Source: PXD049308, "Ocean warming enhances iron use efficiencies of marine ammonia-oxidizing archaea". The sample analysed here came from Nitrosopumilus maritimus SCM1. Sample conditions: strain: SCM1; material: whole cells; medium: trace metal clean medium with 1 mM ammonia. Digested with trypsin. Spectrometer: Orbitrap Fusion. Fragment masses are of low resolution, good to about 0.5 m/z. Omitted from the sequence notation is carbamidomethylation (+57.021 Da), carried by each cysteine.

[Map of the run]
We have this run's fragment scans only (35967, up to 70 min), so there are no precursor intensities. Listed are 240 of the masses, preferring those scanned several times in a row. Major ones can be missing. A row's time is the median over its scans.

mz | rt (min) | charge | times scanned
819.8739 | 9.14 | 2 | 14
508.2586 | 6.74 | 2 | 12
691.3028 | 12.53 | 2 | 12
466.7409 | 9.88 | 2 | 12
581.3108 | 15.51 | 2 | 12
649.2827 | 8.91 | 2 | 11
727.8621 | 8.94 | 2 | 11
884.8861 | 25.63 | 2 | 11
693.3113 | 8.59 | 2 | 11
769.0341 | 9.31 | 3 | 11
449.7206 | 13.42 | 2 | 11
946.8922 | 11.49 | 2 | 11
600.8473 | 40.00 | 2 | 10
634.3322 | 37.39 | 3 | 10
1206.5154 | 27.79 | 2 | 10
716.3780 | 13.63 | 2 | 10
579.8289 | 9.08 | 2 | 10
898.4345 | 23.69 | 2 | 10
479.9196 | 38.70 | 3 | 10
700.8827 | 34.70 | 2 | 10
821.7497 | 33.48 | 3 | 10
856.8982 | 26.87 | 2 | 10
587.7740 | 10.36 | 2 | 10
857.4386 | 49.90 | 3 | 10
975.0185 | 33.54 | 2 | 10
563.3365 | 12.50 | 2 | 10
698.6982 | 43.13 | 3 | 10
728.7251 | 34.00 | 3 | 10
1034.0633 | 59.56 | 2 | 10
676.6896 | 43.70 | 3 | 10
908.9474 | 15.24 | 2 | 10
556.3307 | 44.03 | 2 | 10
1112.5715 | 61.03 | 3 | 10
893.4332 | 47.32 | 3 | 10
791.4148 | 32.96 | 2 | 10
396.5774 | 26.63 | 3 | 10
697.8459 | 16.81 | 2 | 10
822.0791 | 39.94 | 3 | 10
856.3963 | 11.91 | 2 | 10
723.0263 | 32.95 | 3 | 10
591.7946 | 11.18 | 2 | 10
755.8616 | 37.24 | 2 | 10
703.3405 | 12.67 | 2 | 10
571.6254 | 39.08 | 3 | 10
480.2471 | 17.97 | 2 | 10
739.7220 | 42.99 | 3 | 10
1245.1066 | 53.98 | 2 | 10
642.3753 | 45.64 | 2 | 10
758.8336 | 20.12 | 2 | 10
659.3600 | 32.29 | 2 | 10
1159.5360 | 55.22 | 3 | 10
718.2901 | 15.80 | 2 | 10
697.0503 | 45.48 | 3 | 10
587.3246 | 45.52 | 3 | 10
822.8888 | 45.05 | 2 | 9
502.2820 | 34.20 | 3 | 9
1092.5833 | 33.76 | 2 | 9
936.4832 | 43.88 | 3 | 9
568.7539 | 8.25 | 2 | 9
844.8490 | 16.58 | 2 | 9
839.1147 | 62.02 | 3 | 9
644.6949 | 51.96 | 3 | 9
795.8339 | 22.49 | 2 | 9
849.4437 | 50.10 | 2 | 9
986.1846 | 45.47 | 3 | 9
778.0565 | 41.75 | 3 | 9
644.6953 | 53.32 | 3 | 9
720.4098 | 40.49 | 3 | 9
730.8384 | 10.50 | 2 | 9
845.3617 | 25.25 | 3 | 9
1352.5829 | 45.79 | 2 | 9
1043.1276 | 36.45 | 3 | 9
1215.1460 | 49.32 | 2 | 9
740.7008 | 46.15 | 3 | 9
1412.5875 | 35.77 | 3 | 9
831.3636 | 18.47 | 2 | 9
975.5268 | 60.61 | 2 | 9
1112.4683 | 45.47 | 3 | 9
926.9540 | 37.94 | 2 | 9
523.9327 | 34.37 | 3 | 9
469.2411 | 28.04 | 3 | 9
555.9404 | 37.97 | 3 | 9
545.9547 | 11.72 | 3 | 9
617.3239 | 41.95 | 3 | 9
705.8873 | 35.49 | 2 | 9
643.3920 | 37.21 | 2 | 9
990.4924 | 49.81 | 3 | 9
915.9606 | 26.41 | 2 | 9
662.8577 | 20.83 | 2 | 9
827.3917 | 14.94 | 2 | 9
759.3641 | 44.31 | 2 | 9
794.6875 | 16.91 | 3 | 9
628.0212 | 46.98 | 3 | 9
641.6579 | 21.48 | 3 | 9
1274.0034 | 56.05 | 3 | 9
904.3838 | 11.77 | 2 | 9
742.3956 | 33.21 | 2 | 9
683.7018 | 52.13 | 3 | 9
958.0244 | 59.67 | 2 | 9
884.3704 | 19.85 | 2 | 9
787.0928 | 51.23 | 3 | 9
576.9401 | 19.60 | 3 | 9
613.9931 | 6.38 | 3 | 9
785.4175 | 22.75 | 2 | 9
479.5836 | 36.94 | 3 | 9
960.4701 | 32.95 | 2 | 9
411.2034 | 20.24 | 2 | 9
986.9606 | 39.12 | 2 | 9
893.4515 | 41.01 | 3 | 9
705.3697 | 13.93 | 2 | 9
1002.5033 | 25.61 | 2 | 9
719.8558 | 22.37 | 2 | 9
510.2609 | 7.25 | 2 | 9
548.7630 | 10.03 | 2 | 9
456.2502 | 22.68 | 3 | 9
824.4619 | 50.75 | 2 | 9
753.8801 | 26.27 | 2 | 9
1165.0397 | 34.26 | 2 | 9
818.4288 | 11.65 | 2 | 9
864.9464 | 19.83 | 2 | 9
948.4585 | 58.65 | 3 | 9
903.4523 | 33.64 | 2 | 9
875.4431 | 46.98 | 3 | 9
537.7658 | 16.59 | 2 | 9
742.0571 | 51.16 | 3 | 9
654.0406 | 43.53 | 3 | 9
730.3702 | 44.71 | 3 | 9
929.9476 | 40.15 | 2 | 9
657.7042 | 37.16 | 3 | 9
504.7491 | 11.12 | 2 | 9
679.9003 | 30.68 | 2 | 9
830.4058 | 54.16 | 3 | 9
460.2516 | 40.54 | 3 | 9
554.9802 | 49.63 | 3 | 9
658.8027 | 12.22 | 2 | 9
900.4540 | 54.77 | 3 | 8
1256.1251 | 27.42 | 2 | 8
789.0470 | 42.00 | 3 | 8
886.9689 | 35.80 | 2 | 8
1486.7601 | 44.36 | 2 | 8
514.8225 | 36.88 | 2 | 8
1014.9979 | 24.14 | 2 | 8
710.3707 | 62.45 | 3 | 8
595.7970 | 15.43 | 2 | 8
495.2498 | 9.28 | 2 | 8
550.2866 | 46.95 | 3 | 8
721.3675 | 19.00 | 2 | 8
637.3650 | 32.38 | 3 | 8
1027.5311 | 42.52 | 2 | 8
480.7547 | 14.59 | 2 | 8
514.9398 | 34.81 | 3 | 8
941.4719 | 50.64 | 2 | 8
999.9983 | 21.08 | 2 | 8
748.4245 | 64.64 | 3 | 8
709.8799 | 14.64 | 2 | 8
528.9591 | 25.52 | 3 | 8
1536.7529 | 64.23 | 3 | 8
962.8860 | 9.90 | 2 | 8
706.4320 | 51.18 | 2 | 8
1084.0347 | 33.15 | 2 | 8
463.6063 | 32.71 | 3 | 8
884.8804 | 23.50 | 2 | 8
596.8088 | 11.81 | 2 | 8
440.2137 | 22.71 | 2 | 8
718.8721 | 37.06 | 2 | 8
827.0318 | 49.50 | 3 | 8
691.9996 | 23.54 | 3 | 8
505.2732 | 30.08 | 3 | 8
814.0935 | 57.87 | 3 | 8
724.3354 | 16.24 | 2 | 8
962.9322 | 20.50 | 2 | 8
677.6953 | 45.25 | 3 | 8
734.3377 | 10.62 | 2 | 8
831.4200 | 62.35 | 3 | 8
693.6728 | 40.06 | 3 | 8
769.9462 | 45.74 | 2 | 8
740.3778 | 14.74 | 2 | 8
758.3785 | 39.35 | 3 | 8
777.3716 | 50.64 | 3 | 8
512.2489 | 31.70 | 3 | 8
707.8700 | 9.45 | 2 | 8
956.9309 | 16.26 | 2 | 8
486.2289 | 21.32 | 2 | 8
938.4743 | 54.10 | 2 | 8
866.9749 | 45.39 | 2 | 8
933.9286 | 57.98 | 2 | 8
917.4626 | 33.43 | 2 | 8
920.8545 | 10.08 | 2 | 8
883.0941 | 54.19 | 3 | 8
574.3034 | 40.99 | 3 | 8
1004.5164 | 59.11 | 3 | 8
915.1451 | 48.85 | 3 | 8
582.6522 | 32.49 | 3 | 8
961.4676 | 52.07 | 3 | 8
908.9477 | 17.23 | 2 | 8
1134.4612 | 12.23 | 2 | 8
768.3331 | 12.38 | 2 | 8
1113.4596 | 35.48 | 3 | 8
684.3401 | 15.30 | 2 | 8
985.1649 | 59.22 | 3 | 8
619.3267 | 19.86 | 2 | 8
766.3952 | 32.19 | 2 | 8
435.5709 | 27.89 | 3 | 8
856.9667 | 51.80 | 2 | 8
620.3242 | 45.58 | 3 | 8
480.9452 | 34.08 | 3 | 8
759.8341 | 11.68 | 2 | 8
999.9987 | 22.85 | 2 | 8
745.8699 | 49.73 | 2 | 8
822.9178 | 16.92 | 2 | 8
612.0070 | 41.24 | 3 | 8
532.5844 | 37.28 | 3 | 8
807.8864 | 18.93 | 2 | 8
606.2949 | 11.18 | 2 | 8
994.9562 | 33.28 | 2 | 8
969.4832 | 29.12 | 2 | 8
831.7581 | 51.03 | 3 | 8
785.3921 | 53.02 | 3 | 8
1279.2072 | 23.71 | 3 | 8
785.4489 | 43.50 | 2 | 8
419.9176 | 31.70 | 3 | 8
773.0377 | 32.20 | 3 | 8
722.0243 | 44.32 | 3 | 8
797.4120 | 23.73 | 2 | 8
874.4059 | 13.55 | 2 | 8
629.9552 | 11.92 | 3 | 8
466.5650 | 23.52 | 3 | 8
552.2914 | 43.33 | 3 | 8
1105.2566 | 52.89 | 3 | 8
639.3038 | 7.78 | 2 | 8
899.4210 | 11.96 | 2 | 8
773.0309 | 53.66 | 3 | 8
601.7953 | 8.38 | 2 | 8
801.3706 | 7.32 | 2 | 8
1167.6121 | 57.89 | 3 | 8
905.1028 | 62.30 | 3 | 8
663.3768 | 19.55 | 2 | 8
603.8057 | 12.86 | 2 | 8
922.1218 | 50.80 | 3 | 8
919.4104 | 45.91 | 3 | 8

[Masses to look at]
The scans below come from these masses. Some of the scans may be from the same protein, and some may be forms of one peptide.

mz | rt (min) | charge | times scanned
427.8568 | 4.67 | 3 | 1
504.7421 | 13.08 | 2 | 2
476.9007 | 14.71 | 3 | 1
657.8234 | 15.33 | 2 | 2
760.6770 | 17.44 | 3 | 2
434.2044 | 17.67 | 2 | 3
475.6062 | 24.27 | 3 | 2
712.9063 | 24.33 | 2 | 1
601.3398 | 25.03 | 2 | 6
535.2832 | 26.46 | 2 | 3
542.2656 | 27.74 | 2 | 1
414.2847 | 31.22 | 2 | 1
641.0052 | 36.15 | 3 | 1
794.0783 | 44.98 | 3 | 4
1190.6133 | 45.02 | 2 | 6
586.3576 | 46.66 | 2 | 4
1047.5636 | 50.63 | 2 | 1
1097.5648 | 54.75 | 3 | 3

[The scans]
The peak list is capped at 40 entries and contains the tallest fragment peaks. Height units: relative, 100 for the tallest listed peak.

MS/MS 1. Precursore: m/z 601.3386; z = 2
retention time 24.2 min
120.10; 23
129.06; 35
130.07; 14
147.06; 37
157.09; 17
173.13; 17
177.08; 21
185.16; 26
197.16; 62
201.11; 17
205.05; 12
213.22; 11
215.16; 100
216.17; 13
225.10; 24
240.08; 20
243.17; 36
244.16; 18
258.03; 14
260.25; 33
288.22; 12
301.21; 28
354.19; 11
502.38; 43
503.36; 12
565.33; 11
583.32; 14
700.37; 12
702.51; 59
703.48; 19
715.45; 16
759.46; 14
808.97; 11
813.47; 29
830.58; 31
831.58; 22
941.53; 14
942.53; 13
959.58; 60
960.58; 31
Labelled peaks: y1+ at 147.06 | y2+ at 260.25 | y4+ at 502.38 | y5++ at 301.21 | y6+ at 702.51 | y7+ at 830.58 | y8+ at 959.58 | b2+ at 243.17 | b6+ at 700.37 | y1-H2O+ at 129.06 | y7-NH3+ at 813.47 | y8-H2O+ at 941.53 | b2-H2O+ at 225.10 | b3-H2O+ at 354.19 | b5-H2O+ at 583.32 | a2+ at 215.16 | y4+ 13C at 503.36 | y6+ 13C at 703.48 | y8+ 13C at 960.58
Sequences that fit:
1. EIEQTVEILK | 99%
From: cysteine desulfurase (Nmar_0341, A9A453)

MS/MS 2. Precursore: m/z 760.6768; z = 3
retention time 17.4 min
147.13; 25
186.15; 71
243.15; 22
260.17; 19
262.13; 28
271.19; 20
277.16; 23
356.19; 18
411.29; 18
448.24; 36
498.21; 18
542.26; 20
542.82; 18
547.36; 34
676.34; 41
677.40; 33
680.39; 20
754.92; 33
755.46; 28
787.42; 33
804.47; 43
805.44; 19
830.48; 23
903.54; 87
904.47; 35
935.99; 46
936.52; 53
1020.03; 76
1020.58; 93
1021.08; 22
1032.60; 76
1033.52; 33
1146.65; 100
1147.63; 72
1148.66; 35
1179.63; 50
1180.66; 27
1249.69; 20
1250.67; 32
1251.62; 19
Labelled peaks: y1+ at 147.13 | y2+ at 262.13 | y4+ at 448.24 | y5+ at 547.36 | y6+ at 676.34 | y7+ at 804.47 | y8+ at 903.54 | y9+ at 1032.60 | y10+ at 1179.63 | y11+ at 1250.67 | b2+ at 243.15 | y7-NH3+ at 787.42 | b10-H2O++ at 542.26 | b17-H2O++ at 936.52 | b12-H2O++ or y18+++ at 680.39 | prec-H2O+++ at 754.92 | y7+ 13C at 805.44 | y8+ 13C at 904.47 | y9+ 13C at 1033.52 | y10+ 13C at 1180.66 | y11+ 13C at 1251.62
Sequences that fit:
1. QNDKPEGTCAFEVQEVGEDK | 99%
From: Glycoside hydrolase family 42 N-terminal domain-containing protein (Nmar_1626, A9A644)

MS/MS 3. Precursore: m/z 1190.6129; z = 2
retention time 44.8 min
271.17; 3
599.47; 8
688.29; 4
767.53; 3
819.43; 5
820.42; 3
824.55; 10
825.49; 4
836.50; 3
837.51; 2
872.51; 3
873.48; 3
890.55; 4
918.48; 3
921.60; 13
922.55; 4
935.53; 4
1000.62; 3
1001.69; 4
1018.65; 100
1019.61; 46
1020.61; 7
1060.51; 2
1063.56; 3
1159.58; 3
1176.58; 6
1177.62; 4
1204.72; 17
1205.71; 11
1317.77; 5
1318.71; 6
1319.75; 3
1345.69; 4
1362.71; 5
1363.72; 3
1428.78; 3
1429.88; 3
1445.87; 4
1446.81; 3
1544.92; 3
Labelled peaks: y5+ at 599.47 | y7+ at 767.53 | y8+ at 824.55 | y9+ at 921.60 | y10+ at 1018.65 | y11+ at 1204.72 | y12+ at 1317.77 | y13+ at 1445.87 | y14+ at 1544.92 | b3+ at 271.17 | b8+ at 836.50 | b9+ at 935.53 | b10+ at 1063.56 | b11+ at 1176.58 | b12+ at 1362.71 | y10-H2O+ at 1000.62 | y10-NH3+ at 1001.69 | y13-NH3+ at 1428.78 | b7-NH3+ at 688.29 | b8-NH3+ at 819.43 | b9-NH3+ at 918.48 | b11-NH3+ at 1159.58 | b12-NH3+ at 1345.69 | b8-NH3+ 13C at 820.42 | y8+ 13C at 825.49 | y9+ 13C at 922.55 | y10+ 13C at 1019.61 | b11+ 13C at 1177.62 | y11+ 13C at 1205.71 | b12+ 13C at 1363.72 | y13+ 13C at 1446.81
Sequences that fit:
1. VGNVGDYMVQLWPPGPAPNQIK | 90%
From: Uncharacterized protein (Nmar_1081, A9A4J9)

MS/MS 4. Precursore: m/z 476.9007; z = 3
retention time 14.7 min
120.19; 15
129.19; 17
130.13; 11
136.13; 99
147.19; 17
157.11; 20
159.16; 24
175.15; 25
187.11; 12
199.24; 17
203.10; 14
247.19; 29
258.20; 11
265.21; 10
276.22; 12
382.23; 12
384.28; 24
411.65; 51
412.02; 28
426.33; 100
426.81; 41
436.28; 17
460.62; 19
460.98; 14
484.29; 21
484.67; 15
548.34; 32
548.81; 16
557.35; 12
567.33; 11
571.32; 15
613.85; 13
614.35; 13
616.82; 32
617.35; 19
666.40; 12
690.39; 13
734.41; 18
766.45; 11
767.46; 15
Labelled peaks: y1+ at 147.19 | y2+ at 276.22 | y6+ at 734.41 | y7++ at 436.28 | y9++ at 557.35 | y10++ at 613.85 | b2+ at 203.10 | y1-H2O+ at 129.19 | y2-H2O+ at 258.20 | y9-H2O++ at 548.34 | a2+ at 175.15
Sequences that fit:
1. SDLLEHSEIEEK | 99%
From: GTPase HflX (hflX, A9A623)

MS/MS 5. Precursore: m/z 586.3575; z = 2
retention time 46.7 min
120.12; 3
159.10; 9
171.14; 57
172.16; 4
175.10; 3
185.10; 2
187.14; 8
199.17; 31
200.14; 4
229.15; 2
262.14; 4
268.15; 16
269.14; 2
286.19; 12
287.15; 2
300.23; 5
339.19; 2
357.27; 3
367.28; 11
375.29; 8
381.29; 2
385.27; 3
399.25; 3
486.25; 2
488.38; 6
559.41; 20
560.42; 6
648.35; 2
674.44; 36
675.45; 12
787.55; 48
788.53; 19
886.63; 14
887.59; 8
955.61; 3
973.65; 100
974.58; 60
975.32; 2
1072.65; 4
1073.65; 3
Labelled peaks: y1+ at 175.10 | y2+ at 262.14 | y3+ at 375.29 | y4+ at 488.38 | y5+ at 559.41 | y6+ at 674.44 | y7+ at 787.55 | y8+ at 886.63 | y9+ at 973.65 | y10+ at 1072.65 | b2+ at 199.17 | b3+ at 286.19 | b4+ at 385.27 | y9-H2O+ at 955.61 | b3-H2O+ at 268.15 | b4-H2O+ at 367.28 | a2+ at 171.14 | y5+ 13C at 560.42 | y6+ 13C at 675.45 | y7+ 13C at 788.53 | y8+ 13C at 887.59 | y9+ 13C at 974.58 | y10+ 13C at 1073.65
Sequences that fit:
1. VVSVLDAILSR | 99%
From: Glycoside hydrolase family 42 N-terminal domain-containing protein (Nmar_1626, A9A644)

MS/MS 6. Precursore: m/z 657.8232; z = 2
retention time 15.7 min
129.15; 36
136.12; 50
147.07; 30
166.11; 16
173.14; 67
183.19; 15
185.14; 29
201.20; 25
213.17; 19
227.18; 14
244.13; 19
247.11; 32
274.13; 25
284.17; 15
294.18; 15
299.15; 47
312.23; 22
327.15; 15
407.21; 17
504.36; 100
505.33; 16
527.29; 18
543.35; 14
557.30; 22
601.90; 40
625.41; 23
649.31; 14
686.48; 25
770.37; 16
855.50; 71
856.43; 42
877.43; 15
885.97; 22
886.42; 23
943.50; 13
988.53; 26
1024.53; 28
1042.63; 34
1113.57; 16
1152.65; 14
Labelled peaks: y1+ at 147.07 | y3+ at 407.21 | y4+ at 504.36 | y8+ at 988.53 | b2+ at 327.15 | y1-H2O+ at 129.15 | a2+ at 299.15 | y4+ 13C at 505.33
Sequences that fit:
1. YYEQNIPPYK | 90%
From: Glycoside hydrolase family 42 N-terminal domain-containing protein (Nmar_1626, A9A644)

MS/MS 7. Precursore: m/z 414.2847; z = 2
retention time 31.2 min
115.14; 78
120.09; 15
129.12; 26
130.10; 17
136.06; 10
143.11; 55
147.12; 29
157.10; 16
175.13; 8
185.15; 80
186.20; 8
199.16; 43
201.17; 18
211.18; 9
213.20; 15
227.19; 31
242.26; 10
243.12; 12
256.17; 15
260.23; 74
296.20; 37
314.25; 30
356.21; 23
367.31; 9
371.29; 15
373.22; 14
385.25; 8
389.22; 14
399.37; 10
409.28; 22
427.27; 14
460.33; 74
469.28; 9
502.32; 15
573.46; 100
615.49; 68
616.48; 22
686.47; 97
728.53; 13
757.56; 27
Labelled peaks: y1+ at 147.12 | y2+ at 260.23 | y3+ at 389.22 | y4+ at 502.32 | y5+ at 615.49 | y6+ at 728.53 | b2+ at 213.20 | y1-H2O+ at 129.12 | y2-H2O+ at 242.26 | y3-H2O+ at 371.29 | a2+ at 185.15 | y5+ 13C at 616.48
Sequences that fit:
1. VILLELK | 99%
From: Succinate dehydrogenase (Nmar_0260, A9A328)

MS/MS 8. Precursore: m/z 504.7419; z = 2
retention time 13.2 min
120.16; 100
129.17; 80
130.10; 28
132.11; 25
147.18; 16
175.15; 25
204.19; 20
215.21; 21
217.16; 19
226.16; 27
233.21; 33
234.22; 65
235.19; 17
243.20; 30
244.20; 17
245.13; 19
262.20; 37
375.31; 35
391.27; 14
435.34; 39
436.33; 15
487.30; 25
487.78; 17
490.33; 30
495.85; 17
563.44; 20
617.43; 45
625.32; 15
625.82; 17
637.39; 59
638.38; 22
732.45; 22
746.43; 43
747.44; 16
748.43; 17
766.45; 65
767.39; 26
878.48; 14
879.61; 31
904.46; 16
Labelled peaks: y1+ at 175.15 | y2+ at 262.20 | y3+ at 375.31 | y4+ at 490.33 | y5+ at 637.39 | y6+ at 766.45 | b2+ at 243.20 | y6-H2O+ at 748.43 | b2-NH3+ at 226.16 | a2+ at 215.21 | prec-H2O++ at 495.85 | immonium F at 120.16 | y5+ 13C at 638.38 | y6+ 13C at 767.39
Sequences that fit:
1. NQEFDISR | 99%
From: Uncharacterized protein (Nmar_0612, A9A379)

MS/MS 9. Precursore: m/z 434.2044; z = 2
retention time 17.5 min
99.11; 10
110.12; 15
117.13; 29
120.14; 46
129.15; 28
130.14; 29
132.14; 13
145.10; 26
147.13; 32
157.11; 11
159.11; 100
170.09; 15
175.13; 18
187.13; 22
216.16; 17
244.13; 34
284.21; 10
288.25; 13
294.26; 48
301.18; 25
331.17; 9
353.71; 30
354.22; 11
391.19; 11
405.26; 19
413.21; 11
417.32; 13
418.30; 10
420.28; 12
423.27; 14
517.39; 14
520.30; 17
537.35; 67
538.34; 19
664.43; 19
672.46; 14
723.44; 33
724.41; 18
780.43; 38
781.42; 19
Labelled peaks: y1+ at 147.13 | y2+ at 294.26 | y3+ at 423.27 | y4+ at 537.35 | y5+ at 723.44 | y6+ at 780.43 | b2+ at 145.10 | b3+ at 331.17 | y1-H2O+ at 129.15 | y1-NH3+ at 130.14 | y3-H2O+ at 405.26 | y4-NH3+ at 520.30 | a2+ at 117.13 | immonium F at 120.14 | immonium W at 159.11 | y4+ 13C at 538.34 | y5+ 13C at 724.41 | y6+ 13C at 781.42
Sequences that fit:
1. SGWNEFK | 99%
From: Glycoside hydrolase family 42 N-terminal domain-containing protein (Nmar_1626, A9A644)

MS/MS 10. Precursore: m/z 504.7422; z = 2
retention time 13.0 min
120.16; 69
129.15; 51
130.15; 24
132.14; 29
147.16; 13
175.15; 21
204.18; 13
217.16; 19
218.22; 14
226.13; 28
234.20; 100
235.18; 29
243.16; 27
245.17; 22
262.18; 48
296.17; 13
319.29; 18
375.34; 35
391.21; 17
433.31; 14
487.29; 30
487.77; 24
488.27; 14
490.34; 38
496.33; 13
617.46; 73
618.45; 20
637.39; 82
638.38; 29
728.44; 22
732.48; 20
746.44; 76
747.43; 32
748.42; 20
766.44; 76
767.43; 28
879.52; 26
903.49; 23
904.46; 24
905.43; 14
Same precursor as scan 8 and at about the same time. Shared peaks include that scan's b2+, y1+, y2+, y3+, y4+, y5+ and y6+.
Labelled peaks: y1+ at 175.15 | y2+ at 262.18 | y3+ at 375.34 | y4+ at 490.34 | y5+ at 637.39 | y5++ at 319.29 | y6+ at 766.44 | b2+ at 243.16 | y2-NH3+ at 245.17 | b2-NH3+ at 226.13 | immonium F at 120.16 | y5+ 13C at 638.38 | y6+ 13C at 767.43
Sequences that fit:
1. NQEFDISR | 99%
From: Uncharacterized protein (Nmar_0612, A9A379)

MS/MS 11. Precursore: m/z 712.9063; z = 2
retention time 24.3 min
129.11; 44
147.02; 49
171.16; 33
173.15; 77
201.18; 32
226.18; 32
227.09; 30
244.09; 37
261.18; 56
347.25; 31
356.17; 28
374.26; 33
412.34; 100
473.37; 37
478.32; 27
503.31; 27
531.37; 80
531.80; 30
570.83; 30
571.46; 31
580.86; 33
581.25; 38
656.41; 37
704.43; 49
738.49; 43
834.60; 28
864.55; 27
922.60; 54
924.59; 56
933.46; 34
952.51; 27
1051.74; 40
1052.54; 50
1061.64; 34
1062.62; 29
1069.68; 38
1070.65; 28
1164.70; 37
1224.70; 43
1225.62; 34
Labelled peaks: y1+ at 147.02 | y2+ at 261.18 | y3+ at 374.26 | y4+ at 473.37 | y6+ at 738.49 | y8+ at 922.60 | y9+ at 1069.68 | y10++ at 570.83 | y12++ at 656.41 | b2+ at 171.16 | b4+ at 356.17 | b5+ at 503.31 | b9+ at 952.51 | b10+ at 1051.74 | b11+ at 1164.70 | y1-H2O+ at 129.11 | y7-NH3+ at 834.60 | y9+ 13C at 1070.65
Sequences that fit:
1. IGNAFALHQVLNK | 99%
From: Glycoside hydrolase family 42 N-terminal domain-containing protein (Nmar_1626, A9A644)

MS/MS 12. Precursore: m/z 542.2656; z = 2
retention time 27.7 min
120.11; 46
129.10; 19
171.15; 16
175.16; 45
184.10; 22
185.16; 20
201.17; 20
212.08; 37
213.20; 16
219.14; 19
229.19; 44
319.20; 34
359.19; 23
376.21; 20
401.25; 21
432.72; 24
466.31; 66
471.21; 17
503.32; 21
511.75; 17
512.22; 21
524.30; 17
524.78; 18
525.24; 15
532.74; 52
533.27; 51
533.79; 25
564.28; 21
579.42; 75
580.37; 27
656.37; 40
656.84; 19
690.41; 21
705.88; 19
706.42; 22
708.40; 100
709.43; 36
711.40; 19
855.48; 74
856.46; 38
Labelled peaks: y1+ at 175.16 | y3+ at 319.20 | y4+ at 466.31 | y5+ at 579.42 | y6+ at 708.40 | y7+ at 855.48 | b2+ at 229.19 | b3+ at 376.21 | y6-H2O+ at 690.41 | b2-NH3+ at 212.08 | b3-NH3+ at 359.19 | a2+ at 201.17 | prec-H2O++ at 533.27 | immonium F at 120.11 | y5+ 13C at 580.37 | y6+ 13C at 709.43 | y7+ 13C at 856.46
Sequences that fit:
1. NNFELFSGR | 99%
From: Uncharacterized protein (Nmar_0612, A9A379)

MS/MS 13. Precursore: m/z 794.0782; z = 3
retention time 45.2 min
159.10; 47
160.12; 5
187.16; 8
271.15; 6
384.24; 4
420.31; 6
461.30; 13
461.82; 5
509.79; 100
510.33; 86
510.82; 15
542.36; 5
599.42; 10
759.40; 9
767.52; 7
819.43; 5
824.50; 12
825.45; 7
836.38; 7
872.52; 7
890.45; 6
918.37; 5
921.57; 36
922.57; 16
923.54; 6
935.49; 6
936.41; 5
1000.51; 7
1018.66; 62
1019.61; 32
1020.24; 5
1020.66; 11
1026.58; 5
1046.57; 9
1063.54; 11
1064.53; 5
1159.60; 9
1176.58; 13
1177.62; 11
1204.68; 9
Same neutral mass as scan 3, at another charge and at about the same time. Shared peaks include scan 3's b10+, b11+, y5+, y7+, y8+, y9+, y10+ and y11+.
Labelled peaks: y5+ at 599.42 | y7+ at 767.52 | y7++ at 384.24 | y8+ at 824.50 | y9+ at 921.57 | y9++ at 461.30 | y10+ at 1018.66 | y10++ at 509.79 | y11+ at 1204.68 | b3+ at 271.15 | b6+ at 542.36 | b8+ at 836.38 | b9+ at 935.49 | b10+ at 1063.54 | b11+ at 1176.58 | y10-H2O+ at 1000.51 | b8-NH3+ at 819.43 | b9-NH3+ at 918.37 | b11-NH3+ at 1159.60 | y19-H2O++ or b10-NH3+ at 1046.57 | immonium W at 159.10 | y8+ 13C at 825.45 | y9+ 13C at 922.57 | b9+ 13C at 936.41 | y10+ 13C at 1019.61 | b10+ 13C at 1064.53 | b11+ 13C at 1177.62
Sequences that fit:
1. VGNVGDYMVQLWPPGPAPNQIK | 99%
From: Uncharacterized protein (Nmar_1081, A9A4J9)

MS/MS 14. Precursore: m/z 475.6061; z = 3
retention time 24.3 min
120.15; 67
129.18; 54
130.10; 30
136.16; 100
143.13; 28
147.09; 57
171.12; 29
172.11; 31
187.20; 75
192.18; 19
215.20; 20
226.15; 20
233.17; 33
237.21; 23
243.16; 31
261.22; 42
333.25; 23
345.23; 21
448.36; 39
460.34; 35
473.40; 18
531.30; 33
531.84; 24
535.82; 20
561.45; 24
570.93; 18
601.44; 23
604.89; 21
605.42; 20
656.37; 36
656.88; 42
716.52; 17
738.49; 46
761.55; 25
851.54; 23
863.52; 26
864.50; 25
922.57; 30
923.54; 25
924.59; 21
Same neutral mass as scan 11, at another charge and at about the same time. The peaks in common include scan 11's b2+, y1+, y2+, y4+, y6+, y8+, y10++ and y12++.
Labelled peaks: y1+ at 147.09 | y2+ at 261.22 | y4+ at 473.40 | y4++ at 237.21 | y5+ at 601.44 | y6+ at 738.49 | y7+ at 851.54 | y8+ at 922.57 | y10++ at 570.93 | y12++ at 656.37 | b2+ at 171.12 | y1-H2O+ at 129.18 | y2-H2O+ at 243.16 | a2+ at 143.13 | immonium F at 120.15
Sequences that fit:
1. IGNAFALHQVLNK | 99%
From: Glycoside hydrolase family 42 N-terminal domain-containing protein (Nmar_1626, A9A644)

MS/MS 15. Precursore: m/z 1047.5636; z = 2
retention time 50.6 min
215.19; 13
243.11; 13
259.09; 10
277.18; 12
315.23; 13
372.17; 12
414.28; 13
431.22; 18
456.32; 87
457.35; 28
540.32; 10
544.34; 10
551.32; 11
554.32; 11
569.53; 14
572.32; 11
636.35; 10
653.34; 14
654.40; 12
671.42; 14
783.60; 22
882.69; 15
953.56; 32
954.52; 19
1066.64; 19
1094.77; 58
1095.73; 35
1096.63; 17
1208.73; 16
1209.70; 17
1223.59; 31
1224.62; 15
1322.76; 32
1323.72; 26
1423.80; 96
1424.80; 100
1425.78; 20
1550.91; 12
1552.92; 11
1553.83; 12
Labelled peaks: y5+ at 551.32 | y9+ at 953.56 | y10+ at 1066.64 | y13+ at 1423.80 | y14+ at 1552.92 | b4+ at 414.28 | b6+ at 671.42 | b6-H2O+ at 653.34 | y9+ 13C at 954.52 | y13+ 13C at 1424.80 | y14+ 13C at 1553.83
Sequences that fit:
1. VSINQEPFLISDTVGFISK | 90%
From: GTPase HflX (hflX, A9A623)

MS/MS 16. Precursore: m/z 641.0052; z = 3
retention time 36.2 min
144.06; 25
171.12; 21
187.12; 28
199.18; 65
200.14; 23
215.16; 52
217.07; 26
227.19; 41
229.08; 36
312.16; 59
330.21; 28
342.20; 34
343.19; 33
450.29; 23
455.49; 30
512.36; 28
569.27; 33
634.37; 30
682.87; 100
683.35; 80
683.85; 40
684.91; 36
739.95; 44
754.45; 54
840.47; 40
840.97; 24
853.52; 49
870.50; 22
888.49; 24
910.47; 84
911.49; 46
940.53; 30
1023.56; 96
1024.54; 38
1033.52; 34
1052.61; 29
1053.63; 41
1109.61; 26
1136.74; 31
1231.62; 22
Labelled peaks: y8+ at 853.52 | y9+ at 910.47 | y10+ at 1023.56 | y10++ at 512.36 | y10+++ at 342.20 | y11+ at 1136.74 | y12++ at 634.37 | y13++ at 682.87 | y14++ at 739.95 | b2+ at 217.07 | b3+ at 330.21 | b3-H2O+ at 312.16 | a8+ at 870.50 | y9++ or y13+++ at 455.49 | y11++ or y16+++ at 569.27 | y9+ 13C at 911.49 | y10+ 13C at 1024.54
Sequences that fit:
1. DTLLNPMILGGGQEHGLR | 99%
From: cysteine desulfurase (Nmar_0341, A9A453)

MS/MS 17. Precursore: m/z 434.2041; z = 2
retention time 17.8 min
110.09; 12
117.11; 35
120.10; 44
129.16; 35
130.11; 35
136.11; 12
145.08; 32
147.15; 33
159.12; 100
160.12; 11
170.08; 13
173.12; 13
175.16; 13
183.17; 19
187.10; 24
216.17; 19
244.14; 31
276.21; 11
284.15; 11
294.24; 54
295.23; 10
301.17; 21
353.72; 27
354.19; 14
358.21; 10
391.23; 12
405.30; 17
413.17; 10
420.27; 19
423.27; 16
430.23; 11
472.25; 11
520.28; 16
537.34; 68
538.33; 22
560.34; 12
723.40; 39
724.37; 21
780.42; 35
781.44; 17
The same precursor as scan 9 and at about the same time. The peaks in common include that scan's b2+, y1+, y2+, y3+, y4+, y5+ and y6+.
Labelled peaks: y1+ at 147.15 | y2+ at 294.24 | y3+ at 423.27 | y4+ at 537.34 | y5+ at 723.40 | y6+ at 780.42 | b2+ at 145.08 | y1-H2O+ at 129.16 | y1-NH3+ at 130.11 | y2-H2O+ at 276.21 | y3-H2O+ at 405.30 | y4-NH3+ at 520.28 | a2+ at 117.11 | immonium F at 120.10 | immonium W at 159.12 | y4+ 13C at 538.33 | y5+ 13C at 724.37 | y6+ 13C at 781.44
Sequences that fit:
1. SGWNEFK | 99%
From: Glycoside hydrolase family 42 N-terminal domain-containing protein (Nmar_1626, A9A644)

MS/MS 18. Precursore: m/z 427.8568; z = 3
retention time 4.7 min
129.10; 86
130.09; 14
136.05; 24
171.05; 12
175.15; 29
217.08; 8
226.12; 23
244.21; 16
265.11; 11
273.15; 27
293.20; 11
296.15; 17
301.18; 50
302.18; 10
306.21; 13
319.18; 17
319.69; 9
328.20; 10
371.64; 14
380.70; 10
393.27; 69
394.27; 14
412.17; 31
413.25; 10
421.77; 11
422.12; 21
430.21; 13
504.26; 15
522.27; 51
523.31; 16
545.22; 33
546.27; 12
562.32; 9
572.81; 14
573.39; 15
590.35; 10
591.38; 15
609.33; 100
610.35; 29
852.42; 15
Labelled peaks: y1+ at 175.15 | y2+ at 306.21 | y3+ at 393.27 | y4+ at 522.27 | y5+ at 609.33 | y7+ at 852.42 | y9++ at 572.81 | b2+ at 301.18 | b3+ at 430.21 | b4+ at 545.22 | b6++ at 380.70 | y4-H2O+ at 504.26 | b3-H2O+ at 412.17 | a2+ or b4++ at 273.15 | b5-H2O++ or y8+++ at 328.20 | prec-H2O+++ at 422.12 | immonium Y at 136.05 | y3+ 13C at 394.27 | b3-H2O+ 13C at 413.25 | y4+ 13C at 523.31 | b4+ 13C at 546.27 | y5+ 13C at 610.35
Sequences that fit:
1. HYEDKSESMR | 99%
From: Uncharacterized protein (Nmar_0612, A9A379)

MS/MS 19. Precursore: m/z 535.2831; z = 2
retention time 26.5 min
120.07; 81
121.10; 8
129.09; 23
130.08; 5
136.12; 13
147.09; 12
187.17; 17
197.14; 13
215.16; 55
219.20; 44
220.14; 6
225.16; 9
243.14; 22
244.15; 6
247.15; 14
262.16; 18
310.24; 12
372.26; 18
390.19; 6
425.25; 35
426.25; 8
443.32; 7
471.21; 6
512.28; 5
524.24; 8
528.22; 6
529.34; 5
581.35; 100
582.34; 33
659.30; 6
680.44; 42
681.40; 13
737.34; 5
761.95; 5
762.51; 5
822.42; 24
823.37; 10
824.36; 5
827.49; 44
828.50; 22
Labelled peaks: y1+ at 147.09 | y2+ at 262.16 | y3+ at 425.25 | y4+ at 524.24 | y5+ at 581.35 | y6+ at 680.44 | y7+ at 827.49 | b2+ at 243.14 | b3+ at 390.19 | y1-H2O+ at 129.09 | b2-H2O+ at 225.16 | b3-H2O+ at 372.26 | b4-H2O+ at 471.21 | b5-H2O+ at 528.22 | a2+ at 215.16 | immonium F at 120.07 | immonium Y at 136.12 | y3+ 13C at 426.25 | y5+ 13C at 582.34 | y6+ 13C at 681.40 | y7+ 13C at 828.50
Sequences that fit:
1. ELFVGVYDK | 99%
From: Glycoside hydrolase family 42 N-terminal domain-containing protein (Nmar_1626, A9A644)

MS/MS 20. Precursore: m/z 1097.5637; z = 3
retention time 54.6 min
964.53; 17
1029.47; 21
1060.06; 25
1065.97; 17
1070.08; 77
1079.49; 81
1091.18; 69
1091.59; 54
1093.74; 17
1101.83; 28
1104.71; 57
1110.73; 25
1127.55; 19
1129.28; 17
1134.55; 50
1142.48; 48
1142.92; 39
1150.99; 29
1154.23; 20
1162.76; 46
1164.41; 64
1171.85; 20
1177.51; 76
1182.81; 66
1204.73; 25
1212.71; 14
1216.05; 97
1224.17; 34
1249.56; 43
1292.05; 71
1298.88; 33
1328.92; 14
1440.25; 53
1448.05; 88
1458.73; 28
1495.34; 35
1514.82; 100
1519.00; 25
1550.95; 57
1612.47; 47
Labelled peaks: y10+ at 964.53 | y11+ at 1127.55 | b21++ at 1164.41 | b12-H2O+ at 1204.73 | prec-H2O+++ at 1091.59
Sequences that fit:
1. IGLVINSPNQSVTLQELDEIYSTASESGIGR | 60%
From: Glycoside hydrolase family 42 N-terminal domain-containing protein (Nmar_1626, A9A644), if the peptide is right

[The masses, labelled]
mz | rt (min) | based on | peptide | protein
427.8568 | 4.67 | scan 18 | HYEDKSESMR | Uncharacterized protein (A9A379)
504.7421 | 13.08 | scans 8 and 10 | NQEFDISR | Uncharacterized protein (A9A379)
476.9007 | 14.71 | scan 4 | SDLLEHSEIEEK | hflX
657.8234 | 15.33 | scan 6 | YYEQNIPPYK | Glycoside hydrolase family 42 N-terminal domain-containing protein (A9A644)
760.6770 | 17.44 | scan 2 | QNDKPEGTCAFEVQEVGEDK | Glycoside hydrolase family 42 N-terminal domain-containing protein (A9A644)
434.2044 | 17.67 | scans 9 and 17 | SGWNEFK | Glycoside hydrolase family 42 N-terminal domain-containing protein (A9A644)
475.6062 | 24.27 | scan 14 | IGNAFALHQVLNK | Glycoside hydrolase family 42 N-terminal domain-containing protein (A9A644)
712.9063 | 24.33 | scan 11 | IGNAFALHQVLNK | Glycoside hydrolase family 42 N-terminal domain-containing protein (A9A644)
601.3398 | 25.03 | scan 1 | EIEQTVEILK | cysteine desulfurase (A9A453)
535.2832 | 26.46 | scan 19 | ELFVGVYDK | Glycoside hydrolase family 42 N-terminal domain-containing protein (A9A644)
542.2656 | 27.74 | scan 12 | NNFELFSGR | Uncharacterized protein (A9A379)
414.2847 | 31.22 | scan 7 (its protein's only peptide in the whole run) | VILLELK | Succinate dehydrogenase (A9A328) (rests on one peptide)
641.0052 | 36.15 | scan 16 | DTLLNPMILGGGQEHGLR | cysteine desulfurase (A9A453)
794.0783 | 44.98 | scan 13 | VGNVGDYMVQLWPPGPAPNQIK | Uncharacterized protein (A9A4J9)
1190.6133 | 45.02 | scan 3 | VGNVGDYMVQLWPPGPAPNQIK | Uncharacterized protein (A9A4J9)
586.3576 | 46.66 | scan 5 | VVSVLDAILSR | Glycoside hydrolase family 42 N-terminal domain-containing protein (A9A644)
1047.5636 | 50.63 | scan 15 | VSINQEPFLISDTVGFISK | hflX
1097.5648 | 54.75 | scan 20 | IGLVINSPNQSVTLQELDEIYSTASESGIGR (uncertain) | Glycoside hydrolase family 42 N-terminal domain-containing protein (A9A644), if the peptide is right

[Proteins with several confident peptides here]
- Scans 1 and 16: 2 peptides of cysteine desulfurase (Nmar_0341, A9A453). These scans cover residues 213-230 and 358-367 of its 388 residues.
- Scans 2, 5, 6, 9, 11, 14, 17 and 19: 6 peptides of Glycoside hydrolase family 42 N-terminal domain-containing protein (Nmar_1626, A9A644). These scans cover residues 140-150, 169-187, 197-209, 306-325 and 361-367 of its 374 residues. Scan 20 may belong here too.
- Scans 4 and 15: 2 peptides of GTPase HflX (hflX, A9A623). These scans cover residues 225-243 and 306-317 of its 371 residues.
- Scans 8, 10, 12 and 18: 3 peptides of Uncharacterized protein (Nmar_0612, A9A379). These scans cover residues 31-38, 196-205 and 249-257 of its 285 residues.